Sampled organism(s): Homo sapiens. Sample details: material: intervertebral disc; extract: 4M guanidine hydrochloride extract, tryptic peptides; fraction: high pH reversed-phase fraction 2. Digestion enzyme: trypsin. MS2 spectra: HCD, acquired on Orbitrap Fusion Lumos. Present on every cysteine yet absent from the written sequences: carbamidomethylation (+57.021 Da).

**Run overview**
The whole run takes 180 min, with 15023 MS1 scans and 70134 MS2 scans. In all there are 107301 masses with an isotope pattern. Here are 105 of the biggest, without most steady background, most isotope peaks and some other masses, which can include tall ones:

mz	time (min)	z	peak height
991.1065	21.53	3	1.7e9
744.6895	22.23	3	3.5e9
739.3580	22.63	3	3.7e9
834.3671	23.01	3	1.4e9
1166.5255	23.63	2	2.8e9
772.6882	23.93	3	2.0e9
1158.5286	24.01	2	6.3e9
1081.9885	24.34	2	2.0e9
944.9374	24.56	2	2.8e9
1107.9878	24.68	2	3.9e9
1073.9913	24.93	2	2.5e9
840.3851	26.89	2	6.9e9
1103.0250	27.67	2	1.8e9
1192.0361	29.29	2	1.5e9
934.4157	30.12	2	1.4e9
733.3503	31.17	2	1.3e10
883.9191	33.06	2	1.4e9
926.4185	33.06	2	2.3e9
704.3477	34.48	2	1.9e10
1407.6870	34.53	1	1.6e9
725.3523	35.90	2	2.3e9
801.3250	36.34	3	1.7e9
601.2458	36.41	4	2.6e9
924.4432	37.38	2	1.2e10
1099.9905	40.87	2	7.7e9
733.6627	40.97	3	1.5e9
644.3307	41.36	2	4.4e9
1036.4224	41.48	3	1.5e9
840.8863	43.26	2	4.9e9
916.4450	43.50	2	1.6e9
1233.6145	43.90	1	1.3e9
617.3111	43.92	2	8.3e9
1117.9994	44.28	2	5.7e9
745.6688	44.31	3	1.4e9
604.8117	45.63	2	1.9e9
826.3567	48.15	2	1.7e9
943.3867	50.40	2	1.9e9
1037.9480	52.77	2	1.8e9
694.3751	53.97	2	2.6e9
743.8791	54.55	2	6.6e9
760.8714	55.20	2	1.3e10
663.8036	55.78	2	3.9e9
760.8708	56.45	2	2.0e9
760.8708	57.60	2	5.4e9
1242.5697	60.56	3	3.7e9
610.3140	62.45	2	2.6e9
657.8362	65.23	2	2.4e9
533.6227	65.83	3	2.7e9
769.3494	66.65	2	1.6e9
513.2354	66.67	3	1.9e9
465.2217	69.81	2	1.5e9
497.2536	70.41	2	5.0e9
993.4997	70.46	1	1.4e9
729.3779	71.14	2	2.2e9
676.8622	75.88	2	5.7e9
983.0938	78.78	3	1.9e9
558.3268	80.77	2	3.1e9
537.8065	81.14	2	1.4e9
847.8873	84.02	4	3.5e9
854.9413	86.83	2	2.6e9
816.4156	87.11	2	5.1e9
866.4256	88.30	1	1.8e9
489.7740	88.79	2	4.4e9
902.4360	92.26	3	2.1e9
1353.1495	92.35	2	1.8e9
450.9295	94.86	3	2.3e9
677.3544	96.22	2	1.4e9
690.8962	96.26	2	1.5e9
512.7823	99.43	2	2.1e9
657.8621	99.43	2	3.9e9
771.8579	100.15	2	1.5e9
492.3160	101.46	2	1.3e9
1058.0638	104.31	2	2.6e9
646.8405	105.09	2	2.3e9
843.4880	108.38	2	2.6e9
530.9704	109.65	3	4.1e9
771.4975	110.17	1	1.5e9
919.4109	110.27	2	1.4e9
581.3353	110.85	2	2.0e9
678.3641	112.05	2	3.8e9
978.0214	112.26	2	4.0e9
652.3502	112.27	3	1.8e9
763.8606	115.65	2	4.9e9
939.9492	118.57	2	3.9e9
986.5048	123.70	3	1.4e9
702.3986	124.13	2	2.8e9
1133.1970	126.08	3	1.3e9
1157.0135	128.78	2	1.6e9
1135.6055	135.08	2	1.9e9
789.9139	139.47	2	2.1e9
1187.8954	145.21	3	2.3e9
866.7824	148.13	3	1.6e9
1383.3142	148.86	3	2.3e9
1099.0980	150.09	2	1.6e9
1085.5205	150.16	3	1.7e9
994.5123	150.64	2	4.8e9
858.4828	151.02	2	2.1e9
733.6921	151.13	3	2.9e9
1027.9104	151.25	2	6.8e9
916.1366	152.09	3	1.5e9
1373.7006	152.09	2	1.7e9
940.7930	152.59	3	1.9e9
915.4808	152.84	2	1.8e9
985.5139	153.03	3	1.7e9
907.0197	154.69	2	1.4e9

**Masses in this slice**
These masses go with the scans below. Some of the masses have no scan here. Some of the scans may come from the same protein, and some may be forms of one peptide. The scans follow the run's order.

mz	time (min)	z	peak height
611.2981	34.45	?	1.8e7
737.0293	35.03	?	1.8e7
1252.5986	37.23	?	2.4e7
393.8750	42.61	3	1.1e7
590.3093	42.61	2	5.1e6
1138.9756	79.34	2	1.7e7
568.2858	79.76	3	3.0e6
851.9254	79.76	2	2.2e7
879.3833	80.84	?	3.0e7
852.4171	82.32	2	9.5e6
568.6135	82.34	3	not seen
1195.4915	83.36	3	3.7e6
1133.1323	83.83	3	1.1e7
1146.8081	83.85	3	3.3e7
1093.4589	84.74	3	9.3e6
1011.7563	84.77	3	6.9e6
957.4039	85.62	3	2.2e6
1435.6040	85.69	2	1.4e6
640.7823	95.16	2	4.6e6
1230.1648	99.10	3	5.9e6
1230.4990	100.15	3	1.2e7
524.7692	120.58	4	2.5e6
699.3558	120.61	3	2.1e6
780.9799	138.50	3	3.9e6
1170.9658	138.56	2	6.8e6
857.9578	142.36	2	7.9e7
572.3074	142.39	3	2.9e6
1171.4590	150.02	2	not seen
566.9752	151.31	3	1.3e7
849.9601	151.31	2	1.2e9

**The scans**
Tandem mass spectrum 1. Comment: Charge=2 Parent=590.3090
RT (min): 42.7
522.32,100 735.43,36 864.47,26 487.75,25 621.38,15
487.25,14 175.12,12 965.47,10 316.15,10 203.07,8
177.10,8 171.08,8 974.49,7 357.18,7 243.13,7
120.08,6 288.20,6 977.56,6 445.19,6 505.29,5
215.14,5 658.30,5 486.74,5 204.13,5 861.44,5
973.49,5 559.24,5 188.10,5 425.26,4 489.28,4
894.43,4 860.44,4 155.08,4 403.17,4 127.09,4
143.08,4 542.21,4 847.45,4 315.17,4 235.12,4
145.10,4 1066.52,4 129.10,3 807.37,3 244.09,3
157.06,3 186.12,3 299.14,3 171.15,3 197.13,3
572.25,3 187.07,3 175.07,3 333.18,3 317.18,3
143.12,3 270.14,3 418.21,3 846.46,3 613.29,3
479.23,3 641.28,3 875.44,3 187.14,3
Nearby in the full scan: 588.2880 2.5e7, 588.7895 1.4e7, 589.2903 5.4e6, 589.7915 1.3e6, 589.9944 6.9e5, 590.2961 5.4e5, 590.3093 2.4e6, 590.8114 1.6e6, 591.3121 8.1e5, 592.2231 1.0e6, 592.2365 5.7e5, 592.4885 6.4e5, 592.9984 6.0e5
Peptide matches:
  SDLENVPHLR, 99%
From: Prolargin (PRELP, P51888)
Fragment matches: 175.07 a2, 175.12 y1, 197.13 internal VP, 203.07 b2, 215.14 internal LE-CO, 235.12 internal PH, 243.13 internal LE, 244.09 internal EN, 288.20 y2, 316.15 b3, 357.18 internal LEN, 425.26 y3, 445.19 b4, 489.28 y8++, 505.29 y4-NH3, 522.32 y4, 542.21 b5-NH3, 559.24 b5, 621.38 y5, 641.28 b6-NH3, 658.30 b6, 735.43 y6, 846.46 y7-H2O, 847.45 y7-NH3, 864.47 y7, 977.56 y8

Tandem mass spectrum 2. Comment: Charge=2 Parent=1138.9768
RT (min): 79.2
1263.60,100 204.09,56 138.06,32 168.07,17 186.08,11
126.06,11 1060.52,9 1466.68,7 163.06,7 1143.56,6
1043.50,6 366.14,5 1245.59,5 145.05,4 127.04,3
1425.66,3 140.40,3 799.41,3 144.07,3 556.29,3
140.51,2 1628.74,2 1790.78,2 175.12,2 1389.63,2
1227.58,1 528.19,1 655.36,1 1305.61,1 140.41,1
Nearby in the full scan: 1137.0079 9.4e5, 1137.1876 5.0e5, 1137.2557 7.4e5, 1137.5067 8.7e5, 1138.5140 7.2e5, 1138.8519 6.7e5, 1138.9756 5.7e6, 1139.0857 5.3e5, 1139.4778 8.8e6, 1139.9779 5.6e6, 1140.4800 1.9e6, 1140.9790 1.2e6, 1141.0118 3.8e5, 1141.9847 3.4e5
Peptide matches:
  FN[+1216.4229]GSVSFFR, 90%
From: Microfibril-associated glycoprotein 4 (MFAP4, P55083)
Fragment matches: 138.06 HexNAc fragment, 144.07 HexNAc fragment, 168.07 HexNAc-2H2O, 175.12 y1, 186.08 HexNAc-H2O, 204.09 HexNAc, 366.14 HexHexNAc, 528.19 Hex2HexNAc, 556.29 y4, 655.36 y5, 799.41 y7, 1060.52 Y0, 1263.60 Y1, 1466.68 Y2, 1628.74 Y3, 1790.78 Y4

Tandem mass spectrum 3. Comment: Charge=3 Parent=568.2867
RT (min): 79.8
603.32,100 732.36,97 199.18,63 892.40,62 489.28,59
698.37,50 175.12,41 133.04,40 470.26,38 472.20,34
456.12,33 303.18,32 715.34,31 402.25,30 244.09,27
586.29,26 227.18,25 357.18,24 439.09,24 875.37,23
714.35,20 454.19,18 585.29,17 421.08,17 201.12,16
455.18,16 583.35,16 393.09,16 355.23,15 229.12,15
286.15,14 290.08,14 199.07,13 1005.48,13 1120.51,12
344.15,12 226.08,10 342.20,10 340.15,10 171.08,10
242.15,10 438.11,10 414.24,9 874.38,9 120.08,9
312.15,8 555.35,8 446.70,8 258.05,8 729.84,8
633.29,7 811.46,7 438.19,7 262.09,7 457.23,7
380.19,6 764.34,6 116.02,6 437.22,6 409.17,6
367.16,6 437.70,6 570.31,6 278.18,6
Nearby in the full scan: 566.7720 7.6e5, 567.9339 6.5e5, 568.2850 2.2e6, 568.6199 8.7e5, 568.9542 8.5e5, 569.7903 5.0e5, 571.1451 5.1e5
Peptide matches:
  IIQDIDLCENSVQR, 99%
From: Tumor necrosis factor receptor superfamily member 11B (TNFRSF11B, O00300)
Fragment matches: 133.04 immonium C(cam), 175.12 y1, 199.18 a2, 201.12 internal DI-CO, 227.18 b2, 229.12 internal DI, 242.15 internal IQ, 244.09 internal QD, 262.09 internal CE-CO, 286.15 y2-NH3, 290.08 internal CE, 303.18 y2, 342.20 internal IDL, 344.15 internal DID, 355.23 b3, 357.18 internal IQD, 402.25 y3, 437.70 y7-H2O++, 438.19 y7-NH3++, 446.70 y7++, 457.23 internal DIDL, 470.26 b4, 472.20 internal QDID, 489.28 y4, 555.35 a5, 583.35 b5, 586.29 y5-NH3, 603.32 y5, 698.37 b6, 714.35 y6-H2O, 715.34 y6-NH3, 729.84 y12-H2O++, 732.36 y6, 811.46 b7, 874.38 y7-H2O, 875.37 y7-NH3, 892.40 y7, 1005.48 y8, 1120.51 y9

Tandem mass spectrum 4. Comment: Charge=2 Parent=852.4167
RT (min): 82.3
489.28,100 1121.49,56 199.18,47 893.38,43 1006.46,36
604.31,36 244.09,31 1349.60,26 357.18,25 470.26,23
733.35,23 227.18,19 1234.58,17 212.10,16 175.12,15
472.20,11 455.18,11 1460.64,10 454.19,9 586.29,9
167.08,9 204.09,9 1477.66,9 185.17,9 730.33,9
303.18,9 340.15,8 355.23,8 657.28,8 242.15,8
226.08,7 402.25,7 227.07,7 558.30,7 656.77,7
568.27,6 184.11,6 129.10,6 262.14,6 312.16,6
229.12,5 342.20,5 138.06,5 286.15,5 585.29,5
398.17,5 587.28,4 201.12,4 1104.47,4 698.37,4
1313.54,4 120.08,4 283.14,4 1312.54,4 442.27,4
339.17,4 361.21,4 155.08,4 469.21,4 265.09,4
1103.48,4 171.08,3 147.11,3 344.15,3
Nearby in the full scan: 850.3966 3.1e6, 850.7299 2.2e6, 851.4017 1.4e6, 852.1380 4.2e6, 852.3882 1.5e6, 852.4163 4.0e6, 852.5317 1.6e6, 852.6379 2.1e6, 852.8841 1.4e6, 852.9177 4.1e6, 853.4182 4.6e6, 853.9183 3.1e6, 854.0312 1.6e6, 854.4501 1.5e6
Compared with scan 3, this peptide measures about 0.98 Da heavier. Recurring here: scan 3's b2, b3, b4, b6, y1, y2, y3 and y4. Shifted by that mass: scan 3's y5 to 604.31, y6 to 733.35, y7 to 893.38, y8 to 1006.46, y9 to 1121.49.
Peptide matches:
  IIQDIDLCEN[+0.9840]SVQR, 99%
From: Tumor necrosis factor receptor superfamily member 11B (TNFRSF11B, O00300)
Fragment matches: 175.12 y1, 199.18 a2, 201.12 internal DI-CO, 227.18 b2, 229.12 internal DI, 242.15 internal IQ, 244.09 internal QD, 286.15 y2-NH3, 303.18 y2, 342.20 internal IDL, 344.15 internal DID, 355.23 b3, 357.18 internal IQD, 402.25 y3, 442.27 a4, 470.26 b4, 472.20 internal QDID, 489.28 y4, 586.29 y5-H2O, 587.28 y5-NH3, 604.31 y5, 698.37 b6, 730.33 y12-H2O++, 733.35 y6, 893.38 y7, 1006.46 y8, 1103.48 y9-H2O, 1104.47 y9-NH3, 1121.49 y9, 1234.58 y10, 1349.60 y11, 1460.64 y12-NH3, 1477.66 y12

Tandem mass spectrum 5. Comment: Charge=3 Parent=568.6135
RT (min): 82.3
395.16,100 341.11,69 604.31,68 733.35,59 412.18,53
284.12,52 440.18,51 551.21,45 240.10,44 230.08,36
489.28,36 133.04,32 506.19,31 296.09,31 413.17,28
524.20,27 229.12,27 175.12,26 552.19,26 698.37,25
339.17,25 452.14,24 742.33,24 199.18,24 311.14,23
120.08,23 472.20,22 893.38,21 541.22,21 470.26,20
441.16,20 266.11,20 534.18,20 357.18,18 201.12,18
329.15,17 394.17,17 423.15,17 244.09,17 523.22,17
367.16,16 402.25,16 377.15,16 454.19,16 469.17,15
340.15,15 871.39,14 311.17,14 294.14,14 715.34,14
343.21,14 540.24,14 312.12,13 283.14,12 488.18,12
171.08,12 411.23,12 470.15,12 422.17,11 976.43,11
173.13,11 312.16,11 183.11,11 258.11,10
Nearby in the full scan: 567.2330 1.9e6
The same neutral mass as scan 4, in a different charge state and at about the same time. The peaks in common include scan 4's b4, b6, y1, y3, y4, y5, y6 and y7.
Peptide matches:
  IIQDIDLCEN[+0.9840]SVQR, 99%
From: Tumor necrosis factor receptor superfamily member 11B (TNFRSF11B, O00300)
Fragment matches: 133.04 immonium C(cam), 175.12 y1, 199.18 a2, 294.14 y5-NH3++, 357.18 internal IQD, 402.25 y3, 470.26 b4, 472.20 internal QDID, 489.28 y4, 604.31 y5, 698.37 b6, 715.34 y6-H2O, 733.35 y6, 893.38 y7

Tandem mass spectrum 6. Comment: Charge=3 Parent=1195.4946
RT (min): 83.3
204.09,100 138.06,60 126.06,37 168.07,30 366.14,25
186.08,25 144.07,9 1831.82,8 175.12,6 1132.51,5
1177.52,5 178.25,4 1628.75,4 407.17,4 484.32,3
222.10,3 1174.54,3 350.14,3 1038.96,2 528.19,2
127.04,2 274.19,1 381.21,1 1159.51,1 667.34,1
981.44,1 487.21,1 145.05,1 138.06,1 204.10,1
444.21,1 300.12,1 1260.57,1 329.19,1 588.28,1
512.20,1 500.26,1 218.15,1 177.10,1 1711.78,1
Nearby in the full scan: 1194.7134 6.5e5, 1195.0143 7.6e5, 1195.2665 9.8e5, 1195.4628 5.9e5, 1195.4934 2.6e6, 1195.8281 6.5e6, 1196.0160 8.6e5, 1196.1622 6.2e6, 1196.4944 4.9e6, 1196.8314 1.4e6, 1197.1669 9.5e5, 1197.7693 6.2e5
Peptide matches:
  VDLEDFENNTAYAK plus an N-glycan near 1956 Da; its composition is open, 90%
From: Microfibril-associated glycoprotein 4 (MFAP4, P55083)
Fragment matches: 138.06 HexNAc fragment, 144.07 HexNAc fragment, 168.07 HexNAc-2H2O, 186.08 HexNAc-H2O, 204.09 HexNAc, 218.15 y2, 366.14 HexHexNAc, 381.21 y3, 512.20 HexHexNAcFuc, 528.19 Hex2HexNAc, 667.34 y6, 1159.51 b10-H2O, 1177.52 b10, 1628.75 Y0, 1831.82 Y1

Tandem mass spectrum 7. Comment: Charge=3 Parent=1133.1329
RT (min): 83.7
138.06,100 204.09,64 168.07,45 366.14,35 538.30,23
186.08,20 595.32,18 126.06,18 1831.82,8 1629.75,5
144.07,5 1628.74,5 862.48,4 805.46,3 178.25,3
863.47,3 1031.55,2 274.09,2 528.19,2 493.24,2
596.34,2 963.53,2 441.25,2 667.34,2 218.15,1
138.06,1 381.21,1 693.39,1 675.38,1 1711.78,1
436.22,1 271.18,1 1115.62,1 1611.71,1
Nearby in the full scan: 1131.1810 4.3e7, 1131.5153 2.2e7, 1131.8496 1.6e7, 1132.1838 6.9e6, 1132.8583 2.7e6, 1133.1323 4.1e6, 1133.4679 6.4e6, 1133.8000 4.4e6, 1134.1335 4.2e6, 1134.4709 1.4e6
Peptide matches:
  VDLEDFENNTAYAK, glycosylated (about 1769 Da of glycan, composition uncertain), 90%
From: Microfibril-associated glycoprotein 4 (MFAP4, P55083)
Fragment matches: 138.06 HexNAc fragment, 144.07 HexNAc fragment, 168.07 HexNAc-2H2O, 186.08 HexNAc-H2O, 204.09 HexNAc, 218.15 y2, 366.14 HexHexNAc, 381.21 y3, 528.19 Hex2HexNAc, 667.34 y6, 1628.74 Y0, 1629.75 Y0 isotope, 1831.82 Y1

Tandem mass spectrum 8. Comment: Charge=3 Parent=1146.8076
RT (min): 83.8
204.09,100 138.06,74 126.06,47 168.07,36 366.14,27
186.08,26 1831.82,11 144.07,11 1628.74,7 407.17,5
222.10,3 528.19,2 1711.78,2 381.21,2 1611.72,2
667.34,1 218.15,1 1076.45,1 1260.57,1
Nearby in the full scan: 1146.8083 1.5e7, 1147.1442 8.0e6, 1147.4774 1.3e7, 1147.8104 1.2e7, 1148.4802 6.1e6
Peptide matches:
  VDLEDFENNTAYAK, glycosylated (about 1810 Da of glycan, composition uncertain), 90%
From: Microfibril-associated glycoprotein 4 (MFAP4, P55083)
Fragment matches: 138.06 HexNAc fragment, 144.07 HexNAc fragment, 168.07 HexNAc-2H2O, 186.08 HexNAc-H2O, 204.09 HexNAc, 218.15 y2, 366.14 HexHexNAc, 381.21 y3, 528.19 Hex2HexNAc, 667.34 y6, 1076.45 b9, 1628.74 Y0, 1831.82 Y1

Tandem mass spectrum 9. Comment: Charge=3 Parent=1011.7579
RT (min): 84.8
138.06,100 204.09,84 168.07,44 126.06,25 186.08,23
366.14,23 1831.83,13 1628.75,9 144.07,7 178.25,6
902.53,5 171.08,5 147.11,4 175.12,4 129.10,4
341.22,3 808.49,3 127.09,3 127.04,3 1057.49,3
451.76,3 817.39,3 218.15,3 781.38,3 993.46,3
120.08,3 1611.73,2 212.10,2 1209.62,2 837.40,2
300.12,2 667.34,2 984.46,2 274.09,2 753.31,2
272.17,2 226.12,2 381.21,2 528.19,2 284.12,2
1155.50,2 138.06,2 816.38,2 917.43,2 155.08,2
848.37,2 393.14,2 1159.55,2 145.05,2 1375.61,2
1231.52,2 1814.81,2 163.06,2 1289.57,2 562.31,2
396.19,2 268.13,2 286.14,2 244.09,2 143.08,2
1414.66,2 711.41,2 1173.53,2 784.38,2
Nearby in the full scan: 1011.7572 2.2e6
Peptide matches:
  VDLEDFENNTAYAK with an N-glycan of about 1404 Da, composition not settled, taking the precursor as the M+1 isotope peak, 90%
From: Microfibril-associated glycoprotein 4 (MFAP4, P55083)
Fragment matches: 120.08 immonium F, 129.10 y1-H2O, 138.06 HexNAc fragment, 144.07 HexNAc fragment, 147.11 y1, 168.07 HexNAc-2H2O, 186.08 HexNAc-H2O, 204.09 HexNAc, 218.15 y2, 244.09 internal EN, 366.14 HexHexNAc, 381.21 y3, 528.19 Hex2HexNAc, 667.34 y6, 781.38 y7, 848.37 b7, 1057.49 y9, 1155.50 y10-NH3, 1231.52 b11-NH3, 1414.66 y12, 1628.75 Y0, 1831.83 Y1

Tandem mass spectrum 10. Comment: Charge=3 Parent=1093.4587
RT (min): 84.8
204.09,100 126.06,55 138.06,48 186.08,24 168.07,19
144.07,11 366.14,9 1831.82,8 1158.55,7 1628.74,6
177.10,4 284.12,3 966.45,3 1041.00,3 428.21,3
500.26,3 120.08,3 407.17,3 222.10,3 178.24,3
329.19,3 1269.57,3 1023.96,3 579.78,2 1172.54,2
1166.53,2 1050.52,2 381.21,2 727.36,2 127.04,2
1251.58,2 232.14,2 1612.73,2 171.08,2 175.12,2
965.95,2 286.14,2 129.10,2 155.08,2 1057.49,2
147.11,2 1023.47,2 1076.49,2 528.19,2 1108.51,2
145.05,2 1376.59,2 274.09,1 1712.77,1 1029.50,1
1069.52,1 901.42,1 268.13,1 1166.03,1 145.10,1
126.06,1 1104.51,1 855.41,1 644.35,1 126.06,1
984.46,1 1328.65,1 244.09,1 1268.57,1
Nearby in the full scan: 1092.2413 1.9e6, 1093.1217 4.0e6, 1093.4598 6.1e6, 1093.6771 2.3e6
Peptide matches:
  VDLEDFENNTAYAK carrying about 1648 Da of N-glycan of unsettled composition, taking the precursor as the M+2 isotope peak, 90%
From: Microfibril-associated glycoprotein 4 (MFAP4, P55083)
Fragment matches: 120.08 immonium F, 129.10 y1-H2O, 138.06 HexNAc fragment, 144.07 HexNAc fragment, 147.11 y1, 168.07 HexNAc-2H2O, 186.08 HexNAc-H2O, 204.09 HexNAc, 244.09 internal EN, 366.14 HexHexNAc, 381.21 y3, 528.19 Hex2HexNAc, 1057.49 y9, 1172.54 y10, 1628.74 Y0, 1831.82 Y1

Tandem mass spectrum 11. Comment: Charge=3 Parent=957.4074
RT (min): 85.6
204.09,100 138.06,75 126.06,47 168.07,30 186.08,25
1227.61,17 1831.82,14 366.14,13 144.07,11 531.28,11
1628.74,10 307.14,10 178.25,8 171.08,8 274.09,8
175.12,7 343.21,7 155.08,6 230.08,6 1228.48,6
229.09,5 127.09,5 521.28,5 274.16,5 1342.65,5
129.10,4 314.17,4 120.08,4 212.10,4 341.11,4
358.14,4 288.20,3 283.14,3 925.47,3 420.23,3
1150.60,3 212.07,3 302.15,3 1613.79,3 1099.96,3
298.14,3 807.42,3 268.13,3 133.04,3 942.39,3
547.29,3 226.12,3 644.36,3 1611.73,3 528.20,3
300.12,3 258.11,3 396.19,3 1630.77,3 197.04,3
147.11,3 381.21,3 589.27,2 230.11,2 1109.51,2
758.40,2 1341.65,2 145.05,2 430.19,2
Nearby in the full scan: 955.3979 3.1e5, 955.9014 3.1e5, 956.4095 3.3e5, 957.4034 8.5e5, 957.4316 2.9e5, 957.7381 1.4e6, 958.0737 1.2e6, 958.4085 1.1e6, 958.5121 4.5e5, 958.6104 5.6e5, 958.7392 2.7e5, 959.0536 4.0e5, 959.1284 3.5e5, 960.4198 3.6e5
Peptide matches: no peptide assigned

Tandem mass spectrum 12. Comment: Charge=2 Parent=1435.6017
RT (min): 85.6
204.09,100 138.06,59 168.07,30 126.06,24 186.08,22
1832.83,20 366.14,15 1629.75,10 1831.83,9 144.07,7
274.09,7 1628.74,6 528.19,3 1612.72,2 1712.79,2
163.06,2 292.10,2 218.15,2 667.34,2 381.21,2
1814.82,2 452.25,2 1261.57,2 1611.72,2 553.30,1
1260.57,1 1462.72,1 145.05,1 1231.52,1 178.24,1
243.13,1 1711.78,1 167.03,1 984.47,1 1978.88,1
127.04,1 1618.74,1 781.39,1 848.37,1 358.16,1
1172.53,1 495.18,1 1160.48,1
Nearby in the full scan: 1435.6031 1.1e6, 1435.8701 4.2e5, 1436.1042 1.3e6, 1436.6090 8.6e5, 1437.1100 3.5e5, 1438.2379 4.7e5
Peptide matches:
  VDLEDFENNTAYAK with an N-glycan of about 1241 Da, composition not settled, 90%
From: Microfibril-associated glycoprotein 4 (MFAP4, P55083)
Fragment matches: 138.06 HexNAc fragment, 144.07 HexNAc fragment, 168.07 HexNAc-2H2O, 186.08 HexNAc-H2O, 204.09 HexNAc, 218.15 y2, 243.13 internal LE, 358.16 internal DLE, 366.14 HexHexNAc, 381.21 y3, 452.25 y4, 528.19 Hex2HexNAc, 553.30 y5, 667.34 y6, 781.39 y7, 848.37 b7, 1160.48 b10-NH3, 1172.53 y10, 1628.74 Y0, 1629.75 Y0 isotope, 1831.83 Y1, 1832.83 Y1 isotope

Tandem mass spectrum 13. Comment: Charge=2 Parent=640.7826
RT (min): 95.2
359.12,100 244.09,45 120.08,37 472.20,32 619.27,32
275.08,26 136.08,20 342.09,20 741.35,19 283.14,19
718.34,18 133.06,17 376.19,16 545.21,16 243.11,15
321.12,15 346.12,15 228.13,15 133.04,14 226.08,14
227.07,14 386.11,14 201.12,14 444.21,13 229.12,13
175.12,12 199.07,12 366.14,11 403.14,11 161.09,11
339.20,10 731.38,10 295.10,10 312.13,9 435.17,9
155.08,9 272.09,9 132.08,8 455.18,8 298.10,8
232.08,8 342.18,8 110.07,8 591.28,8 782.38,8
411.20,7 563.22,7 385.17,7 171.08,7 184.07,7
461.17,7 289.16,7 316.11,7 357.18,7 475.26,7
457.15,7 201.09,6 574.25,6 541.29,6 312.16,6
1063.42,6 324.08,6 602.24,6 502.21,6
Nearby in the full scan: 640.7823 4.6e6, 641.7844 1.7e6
Peptide matches:
  DQDLFVQNCAA, 99%
From: Microfibril-associated glycoprotein 4 (MFAP4, P55083)
Fragment matches: 120.08 immonium F, 133.04 immonium C(cam), 161.09 y2, 201.12 internal DL-CO, 226.08 b2-H2O, 227.07 b2-NH3, 228.13 internal VQ, 229.12 internal DL, 232.08 internal CA, 243.11 internal QN, 244.09 b2, 275.08 internal NC, 321.12 y3, 342.09 b3-NH3, 342.18 internal VQN, 346.12 internal NCA, 357.18 internal QDL, 359.12 b3, 376.19 internal DLF, 403.14 internal QNC, 435.17 y4, 444.21 a4, 455.18 b4-NH3, 472.20 b4, 475.26 internal DLFV, 502.21 internal VQNC, 563.22 y5, 591.28 a5, 602.24 b5-NH3, 619.27 b5, 718.34 b6

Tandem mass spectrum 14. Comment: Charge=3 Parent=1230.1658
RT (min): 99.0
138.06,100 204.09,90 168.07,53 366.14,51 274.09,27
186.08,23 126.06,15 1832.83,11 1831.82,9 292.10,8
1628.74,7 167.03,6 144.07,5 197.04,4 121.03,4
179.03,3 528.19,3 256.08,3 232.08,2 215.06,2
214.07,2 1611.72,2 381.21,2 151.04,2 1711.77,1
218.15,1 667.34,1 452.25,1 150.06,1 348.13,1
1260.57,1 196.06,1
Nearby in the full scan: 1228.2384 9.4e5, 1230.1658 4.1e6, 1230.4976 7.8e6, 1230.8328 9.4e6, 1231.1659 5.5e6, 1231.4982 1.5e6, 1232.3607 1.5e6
Peptide matches:
  VDLEDFENNTAYAK plus an N-glycan near 2060 Da; its composition is open, 90%
From: Microfibril-associated glycoprotein 4 (MFAP4, P55083)
Fragment matches: 138.06 HexNAc fragment, 144.07 HexNAc fragment, 168.07 HexNAc-2H2O, 186.08 HexNAc-H2O, 204.09 HexNAc, 218.15 y2, 274.09 NeuAc-H2O, 292.10 NeuAc, 366.14 HexHexNAc, 381.21 y3, 452.25 y4, 528.19 Hex2HexNAc, 667.34 y6, 1628.74 Y0, 1831.82 Y1, 1832.83 Y1 isotope

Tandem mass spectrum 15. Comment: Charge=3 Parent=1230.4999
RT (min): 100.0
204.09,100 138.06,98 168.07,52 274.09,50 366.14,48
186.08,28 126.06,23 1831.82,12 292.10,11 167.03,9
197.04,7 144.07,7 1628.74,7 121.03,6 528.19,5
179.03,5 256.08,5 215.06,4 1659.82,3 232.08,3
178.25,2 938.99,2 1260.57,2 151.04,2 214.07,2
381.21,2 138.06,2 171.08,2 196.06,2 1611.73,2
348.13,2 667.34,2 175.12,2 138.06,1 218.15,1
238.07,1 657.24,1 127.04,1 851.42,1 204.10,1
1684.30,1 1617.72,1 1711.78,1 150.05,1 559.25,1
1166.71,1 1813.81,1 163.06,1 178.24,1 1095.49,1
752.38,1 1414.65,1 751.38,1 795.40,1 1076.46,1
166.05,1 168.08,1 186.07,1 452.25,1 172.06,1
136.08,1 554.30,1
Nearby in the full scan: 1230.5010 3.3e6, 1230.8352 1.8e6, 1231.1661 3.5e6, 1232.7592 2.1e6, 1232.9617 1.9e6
Peptide matches:
  VDLEDFENNTAYAK carrying about 2061 Da of N-glycan of unsettled composition, 90%
From: Microfibril-associated glycoprotein 4 (MFAP4, P55083)
Fragment matches: 136.08 immonium Y, 138.06 HexNAc fragment, 144.07 HexNAc fragment, 168.07 HexNAc-2H2O, 186.08 HexNAc-H2O, 204.09 HexNAc, 218.15 y2, 366.14 HexHexNAc, 381.21 y3, 452.25 y4, 528.19 Hex2HexNAc, 667.34 y6, 1076.46 b9, 1414.65 y12, 1628.74 Y0, 1831.82 Y1

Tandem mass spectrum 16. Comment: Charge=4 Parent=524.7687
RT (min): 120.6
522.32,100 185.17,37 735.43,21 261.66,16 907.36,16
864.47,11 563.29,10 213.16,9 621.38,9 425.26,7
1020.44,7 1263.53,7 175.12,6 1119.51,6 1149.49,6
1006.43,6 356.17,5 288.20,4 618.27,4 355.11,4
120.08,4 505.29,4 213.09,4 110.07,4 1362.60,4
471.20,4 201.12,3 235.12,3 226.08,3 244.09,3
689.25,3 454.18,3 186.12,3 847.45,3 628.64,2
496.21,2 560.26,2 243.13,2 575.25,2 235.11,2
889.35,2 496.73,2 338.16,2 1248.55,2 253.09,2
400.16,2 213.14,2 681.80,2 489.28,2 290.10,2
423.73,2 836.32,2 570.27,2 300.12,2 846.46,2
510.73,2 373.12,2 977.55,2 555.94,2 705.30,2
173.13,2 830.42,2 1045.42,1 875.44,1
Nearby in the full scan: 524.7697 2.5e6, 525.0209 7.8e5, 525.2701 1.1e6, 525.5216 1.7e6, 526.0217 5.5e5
Relative to scan 1, this peptide measures about 916.44 Da heavier. The peaks in common include that scan's y2, y3, y4, y5, y6, y7, y8 and y8++. Moved by the same mass: that scan's b2 to 1119.51 (b10 here).
Peptide matches:
  LVAFHDFSSDLENVPHLR, 99%
From: Prolargin (PRELP, P51888)
Fragment matches: 110.07 immonium H, 120.08 immonium F, 175.12 y1, 185.17 a2, 213.14 y3++, 213.16 b2, 226.08 internal EN-H2O, 235.11 internal FS, 235.12 internal PH, 243.13 internal LE, 244.09 internal EN, 253.09 internal HD, 261.66 y4++, 288.20 y2, 290.10 internal SSD, 356.17 internal AFH, 400.16 internal FHD, 423.73 y7-H2O++, 425.26 y3, 471.20 internal AFHD, 489.28 y8++, 505.29 y4-NH3, 522.32 y4, 555.94 y14+++, 560.26 b10++, 621.38 y5, 628.64 y16+++, 735.43 y6, 830.42 b7, 846.46 y7-H2O, 847.45 y7-NH3, 864.47 y7, 977.55 y8, 1119.51 b10

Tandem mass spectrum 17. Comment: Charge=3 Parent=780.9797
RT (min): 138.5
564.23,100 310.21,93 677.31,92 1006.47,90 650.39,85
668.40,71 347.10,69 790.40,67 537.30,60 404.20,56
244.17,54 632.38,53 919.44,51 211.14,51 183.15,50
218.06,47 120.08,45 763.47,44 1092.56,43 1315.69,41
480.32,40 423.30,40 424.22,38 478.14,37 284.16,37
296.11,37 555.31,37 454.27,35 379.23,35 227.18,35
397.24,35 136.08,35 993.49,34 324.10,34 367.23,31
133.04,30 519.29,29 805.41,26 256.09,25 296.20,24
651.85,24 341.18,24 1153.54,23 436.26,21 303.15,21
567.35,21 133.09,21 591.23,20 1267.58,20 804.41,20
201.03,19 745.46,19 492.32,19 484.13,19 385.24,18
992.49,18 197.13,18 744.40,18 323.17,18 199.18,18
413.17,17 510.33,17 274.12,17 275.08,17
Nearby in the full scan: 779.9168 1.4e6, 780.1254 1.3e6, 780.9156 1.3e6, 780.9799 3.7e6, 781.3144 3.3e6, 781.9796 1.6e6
Peptide matches:
  GCEMICYCNFSELLCCPK, 99%
From: Scrapie-responsive protein 1 (SCRG1, O75711)
Fragment matches: 120.08 immonium F, 133.04 immonium C(cam), 136.08 immonium Y, 218.06 b2, 244.17 y2, 347.10 b3, 404.20 y3, 478.14 b4, 484.13 internal CYC, 564.23 y4, 591.23 b5, 677.31 y5, 790.40 y6, 919.44 y7, 1006.47 y8, 1153.54 y9, 1267.58 y10

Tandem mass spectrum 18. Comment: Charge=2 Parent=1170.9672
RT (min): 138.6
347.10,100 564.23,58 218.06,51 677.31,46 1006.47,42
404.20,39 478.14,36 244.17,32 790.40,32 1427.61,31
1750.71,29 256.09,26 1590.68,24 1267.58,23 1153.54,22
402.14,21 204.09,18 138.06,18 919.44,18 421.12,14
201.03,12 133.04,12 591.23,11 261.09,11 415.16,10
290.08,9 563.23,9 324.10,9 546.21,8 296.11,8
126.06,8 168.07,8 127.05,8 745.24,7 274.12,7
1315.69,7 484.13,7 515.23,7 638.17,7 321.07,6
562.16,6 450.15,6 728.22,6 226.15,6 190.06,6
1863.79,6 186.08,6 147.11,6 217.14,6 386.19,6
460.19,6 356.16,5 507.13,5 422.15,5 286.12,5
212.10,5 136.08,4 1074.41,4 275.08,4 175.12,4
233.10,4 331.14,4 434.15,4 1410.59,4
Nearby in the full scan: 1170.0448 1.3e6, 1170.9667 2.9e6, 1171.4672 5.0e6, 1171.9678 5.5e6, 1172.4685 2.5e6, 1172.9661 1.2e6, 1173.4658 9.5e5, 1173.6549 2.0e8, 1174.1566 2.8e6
The same neutral mass as scan 17, at another charge and at about the same time. The peaks in common include scan 17's y3, y4, y5, y6, y7, y8, y9 and y10.
Peptide matches:
  GCEMICYCNFSELLCCPK, 99%
From: Scrapie-responsive protein 1 (SCRG1, O75711)
Fragment matches: 133.04 immonium C(cam), 136.08 immonium Y, 147.11 y1, 190.06 a2, 218.06 b2, 226.15 y2-H2O, 233.10 internal EM-CO, 244.17 y2, 261.09 internal EM, 274.12 internal IC, 275.08 internal CN, 290.08 internal CE, 296.11 internal CY-CO, 321.07 internal CC, 324.10 internal CY, 347.10 b3, 386.19 y3-H2O, 404.20 y3, 421.12 internal CEM, 422.15 internal CNF, 434.15 internal LCC, 450.15 a4, 478.14 b4, 484.13 internal CYC, 563.23 a5, 564.23 y4, 591.23 b5, 677.31 y5, 790.40 y6, 919.44 y7, 1006.47 y8, 1153.54 y9, 1267.58 y10, 1410.59 y11-NH3, 1427.61 y11, 1590.68 y12, 1750.71 y13, 1863.79 y14

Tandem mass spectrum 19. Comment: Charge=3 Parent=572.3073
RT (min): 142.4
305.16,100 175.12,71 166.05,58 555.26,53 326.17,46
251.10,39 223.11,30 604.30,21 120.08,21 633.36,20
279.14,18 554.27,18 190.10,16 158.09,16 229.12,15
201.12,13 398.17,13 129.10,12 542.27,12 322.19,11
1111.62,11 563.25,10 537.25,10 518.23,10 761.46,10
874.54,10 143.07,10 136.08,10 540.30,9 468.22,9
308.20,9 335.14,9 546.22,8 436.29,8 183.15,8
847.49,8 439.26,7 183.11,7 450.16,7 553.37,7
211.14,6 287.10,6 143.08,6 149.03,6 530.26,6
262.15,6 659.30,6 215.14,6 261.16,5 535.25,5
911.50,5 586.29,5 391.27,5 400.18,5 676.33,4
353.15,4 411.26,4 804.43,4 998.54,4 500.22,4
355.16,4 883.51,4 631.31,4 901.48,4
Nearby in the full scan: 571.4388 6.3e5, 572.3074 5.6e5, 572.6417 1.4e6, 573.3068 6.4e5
Peptide matches:
  LDGNYLKPPIPLDLM[+15.9949], 99%
From: Prolargin (PRELP, P51888)
Fragment matches: 136.08 immonium Y, 166.05 y1, 201.12 a2, 215.14 y2-CH4SO, 229.12 b2, 279.14 y2, 287.10 internal DGN, 308.20 internal PPI, 326.17 internal PLD, 335.14 internal GNY, 400.18 b4, 436.29 internal LKPP, 439.26 internal IPLD, 450.16 internal DGNY, 535.25 a5, 540.30 y5-CH4SO, 546.22 b5-NH3, 563.25 b5, 586.29 y5-H2O, 604.30 y5, 633.36 internal PPIPLD, 659.30 b6-NH3, 676.33 b6, 804.43 b7, 847.49 y8-CH4SO, 901.48 b8, 911.50 y8, 998.54 b9, 1111.62 b10

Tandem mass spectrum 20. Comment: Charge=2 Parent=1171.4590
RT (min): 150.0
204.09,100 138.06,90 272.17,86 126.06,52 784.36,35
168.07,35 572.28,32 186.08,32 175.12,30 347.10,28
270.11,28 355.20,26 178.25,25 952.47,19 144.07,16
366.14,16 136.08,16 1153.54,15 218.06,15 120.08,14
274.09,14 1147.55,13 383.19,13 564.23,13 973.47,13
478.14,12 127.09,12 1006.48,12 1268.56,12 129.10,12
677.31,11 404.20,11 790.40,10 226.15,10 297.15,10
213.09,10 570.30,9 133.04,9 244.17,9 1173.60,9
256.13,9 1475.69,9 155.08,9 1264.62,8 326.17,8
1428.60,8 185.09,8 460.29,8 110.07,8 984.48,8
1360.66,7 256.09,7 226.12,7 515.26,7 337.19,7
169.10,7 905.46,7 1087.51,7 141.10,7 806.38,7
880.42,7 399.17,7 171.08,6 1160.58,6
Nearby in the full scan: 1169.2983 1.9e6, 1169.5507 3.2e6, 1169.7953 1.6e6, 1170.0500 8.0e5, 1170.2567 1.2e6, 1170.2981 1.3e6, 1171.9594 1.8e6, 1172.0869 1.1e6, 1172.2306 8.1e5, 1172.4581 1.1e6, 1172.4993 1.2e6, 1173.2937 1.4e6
Compared with scan 18, the neutral mass is about 0.98 Da heavier. Recurring here: that scan's b4, y2, y3, y4, y5, y6, y8 and y9. Moved by the same mass: scan 18's y10 to 1268.56, y11 to 1428.60.
Peptide matches:
  GCEMICYCN[+0.9840]FSELLCCPK, 99%
From: Scrapie-responsive protein 1 (SCRG1, O75711)
Fragment matches: 120.08 immonium F, 129.10 y1-H2O, 133.04 immonium C(cam), 136.08 immonium Y, 218.06 b2, 226.15 y2-H2O, 244.17 y2, 347.10 b3, 404.20 y3, 478.14 b4, 564.23 y4, 677.31 y5, 790.40 y6, 1006.48 y8, 1153.54 y9, 1268.56 y10, 1428.60 y11

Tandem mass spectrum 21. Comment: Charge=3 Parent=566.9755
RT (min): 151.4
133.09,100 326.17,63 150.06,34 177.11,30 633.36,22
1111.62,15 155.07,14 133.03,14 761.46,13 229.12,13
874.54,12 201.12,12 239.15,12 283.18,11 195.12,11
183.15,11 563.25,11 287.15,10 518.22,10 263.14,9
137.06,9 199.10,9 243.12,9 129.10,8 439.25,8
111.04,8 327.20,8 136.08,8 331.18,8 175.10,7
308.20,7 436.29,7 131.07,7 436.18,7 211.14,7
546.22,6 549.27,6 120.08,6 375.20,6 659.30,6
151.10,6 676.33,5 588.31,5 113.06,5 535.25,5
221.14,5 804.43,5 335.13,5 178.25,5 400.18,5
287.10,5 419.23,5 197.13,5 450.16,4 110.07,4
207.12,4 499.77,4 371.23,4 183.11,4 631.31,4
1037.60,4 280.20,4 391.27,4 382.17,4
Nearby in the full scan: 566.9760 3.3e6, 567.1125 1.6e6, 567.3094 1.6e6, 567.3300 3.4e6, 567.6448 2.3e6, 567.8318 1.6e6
Relative to scan 19, this peptide measures about 16.00 Da lighter. Shared peaks include scan 19's b2, b4, b5, b6, b7 and b10. Shifted by that mass: that scan's y1 to 150.06, y2 to 263.14, y5 to 588.31.
Peptide matches:
  LDGNYLKPPIPLDLM, 99%
From: Prolargin (PRELP, P51888)
Fragment matches: 136.08 immonium Y, 150.06 y1, 201.12 a2, 229.12 b2, 263.14 y2, 287.10 internal DGN, 308.20 internal PPI, 326.17 internal PLD, 335.13 internal GNY, 382.17 b4-H2O, 400.18 b4, 436.29 internal LKPP, 439.25 internal IPLD, 450.16 internal DGNY, 499.77 b9++, 535.25 a5, 546.22 b5-NH3, 563.25 b5, 588.31 y5, 633.36 internal PPIPLD, 659.30 b6-NH3, 676.33 b6, 804.43 b7, 1111.62 b10

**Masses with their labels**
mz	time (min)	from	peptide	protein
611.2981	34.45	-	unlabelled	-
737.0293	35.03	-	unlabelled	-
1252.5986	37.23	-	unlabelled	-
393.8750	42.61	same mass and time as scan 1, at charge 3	SDLENVPHLR	PRELP
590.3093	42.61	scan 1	SDLENVPHLR	PRELP
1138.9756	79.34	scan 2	FN[+1216.4229]GSVSFFR	MFAP4
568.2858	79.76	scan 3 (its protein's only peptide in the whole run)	IIQDIDLCENSVQR	TNFRSF11B (rests on one peptide)
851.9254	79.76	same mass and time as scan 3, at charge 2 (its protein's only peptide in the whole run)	IIQDIDLCENSVQR	TNFRSF11B (rests on one peptide)
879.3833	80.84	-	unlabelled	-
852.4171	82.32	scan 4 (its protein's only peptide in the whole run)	IIQDIDLCEN[+0.9840]SVQR	TNFRSF11B (rests on one peptide)
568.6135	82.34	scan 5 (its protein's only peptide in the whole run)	IIQDIDLCEN[+0.9840]SVQR	TNFRSF11B (rests on one peptide)
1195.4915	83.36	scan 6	VDLEDFENNTAYAK carrying about 1956 Da of N-glycan of unsettled composition	MFAP4
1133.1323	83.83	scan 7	VDLEDFENNTAYAK plus an N-glycan near 1769 Da; its composition is open	MFAP4
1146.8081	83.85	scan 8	VDLEDFENNTAYAK plus an N-glycan near 1810 Da; its composition is open	MFAP4
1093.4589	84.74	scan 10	VDLEDFENNTAYAK plus an N-glycan near 1648 Da; its composition is open, taking the precursor as the M+2 isotope peak	MFAP4
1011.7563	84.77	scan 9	VDLEDFENNTAYAK with an N-glycan of about 1404 Da, composition not settled, taking the precursor as the M+1 isotope peak	MFAP4
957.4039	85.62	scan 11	unlabelled	-
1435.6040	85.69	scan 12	VDLEDFENNTAYAK plus an N-glycan near 1241 Da; its composition is open	MFAP4
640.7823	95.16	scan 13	DQDLFVQNCAA	MFAP4
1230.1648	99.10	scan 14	VDLEDFENNTAYAK with an N-glycan of about 2060 Da, composition not settled	MFAP4
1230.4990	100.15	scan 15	VDLEDFENNTAYAK with an N-glycan of about 2061 Da, composition not settled	MFAP4
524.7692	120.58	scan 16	LVAFHDFSSDLENVPHLR	PRELP
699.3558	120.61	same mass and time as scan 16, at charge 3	LVAFHDFSSDLENVPHLR	PRELP
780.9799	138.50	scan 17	GCEMICYCNFSELLCCPK	SCRG1
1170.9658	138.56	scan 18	GCEMICYCNFSELLCCPK	SCRG1
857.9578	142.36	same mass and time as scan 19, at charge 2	LDGNYLKPPIPLDLM[+15.9949]	PRELP
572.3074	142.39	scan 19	LDGNYLKPPIPLDLM[+15.9949]	PRELP
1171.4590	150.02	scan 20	GCEMICYCN[+0.9840]FSELLCCPK	SCRG1
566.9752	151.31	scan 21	LDGNYLKPPIPLDLM	PRELP
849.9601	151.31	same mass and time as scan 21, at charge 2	LDGNYLKPPIPLDLM	PRELP

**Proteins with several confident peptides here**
- Scans 1, 16, 19 and 21: 3 peptides of Prolargin (PRELP, P51888). These scans cover residues 336-353 and 357-371 of its 382 residues.
- Scans 2, 6, 7, 8, 9, 10, 12, 13, 14 and 15: 3 peptides of Microfibril-associated glycoprotein 4 (MFAP4, P55083). These scans cover residues 86-94, 130-143 and 191-201 of its 255 residues.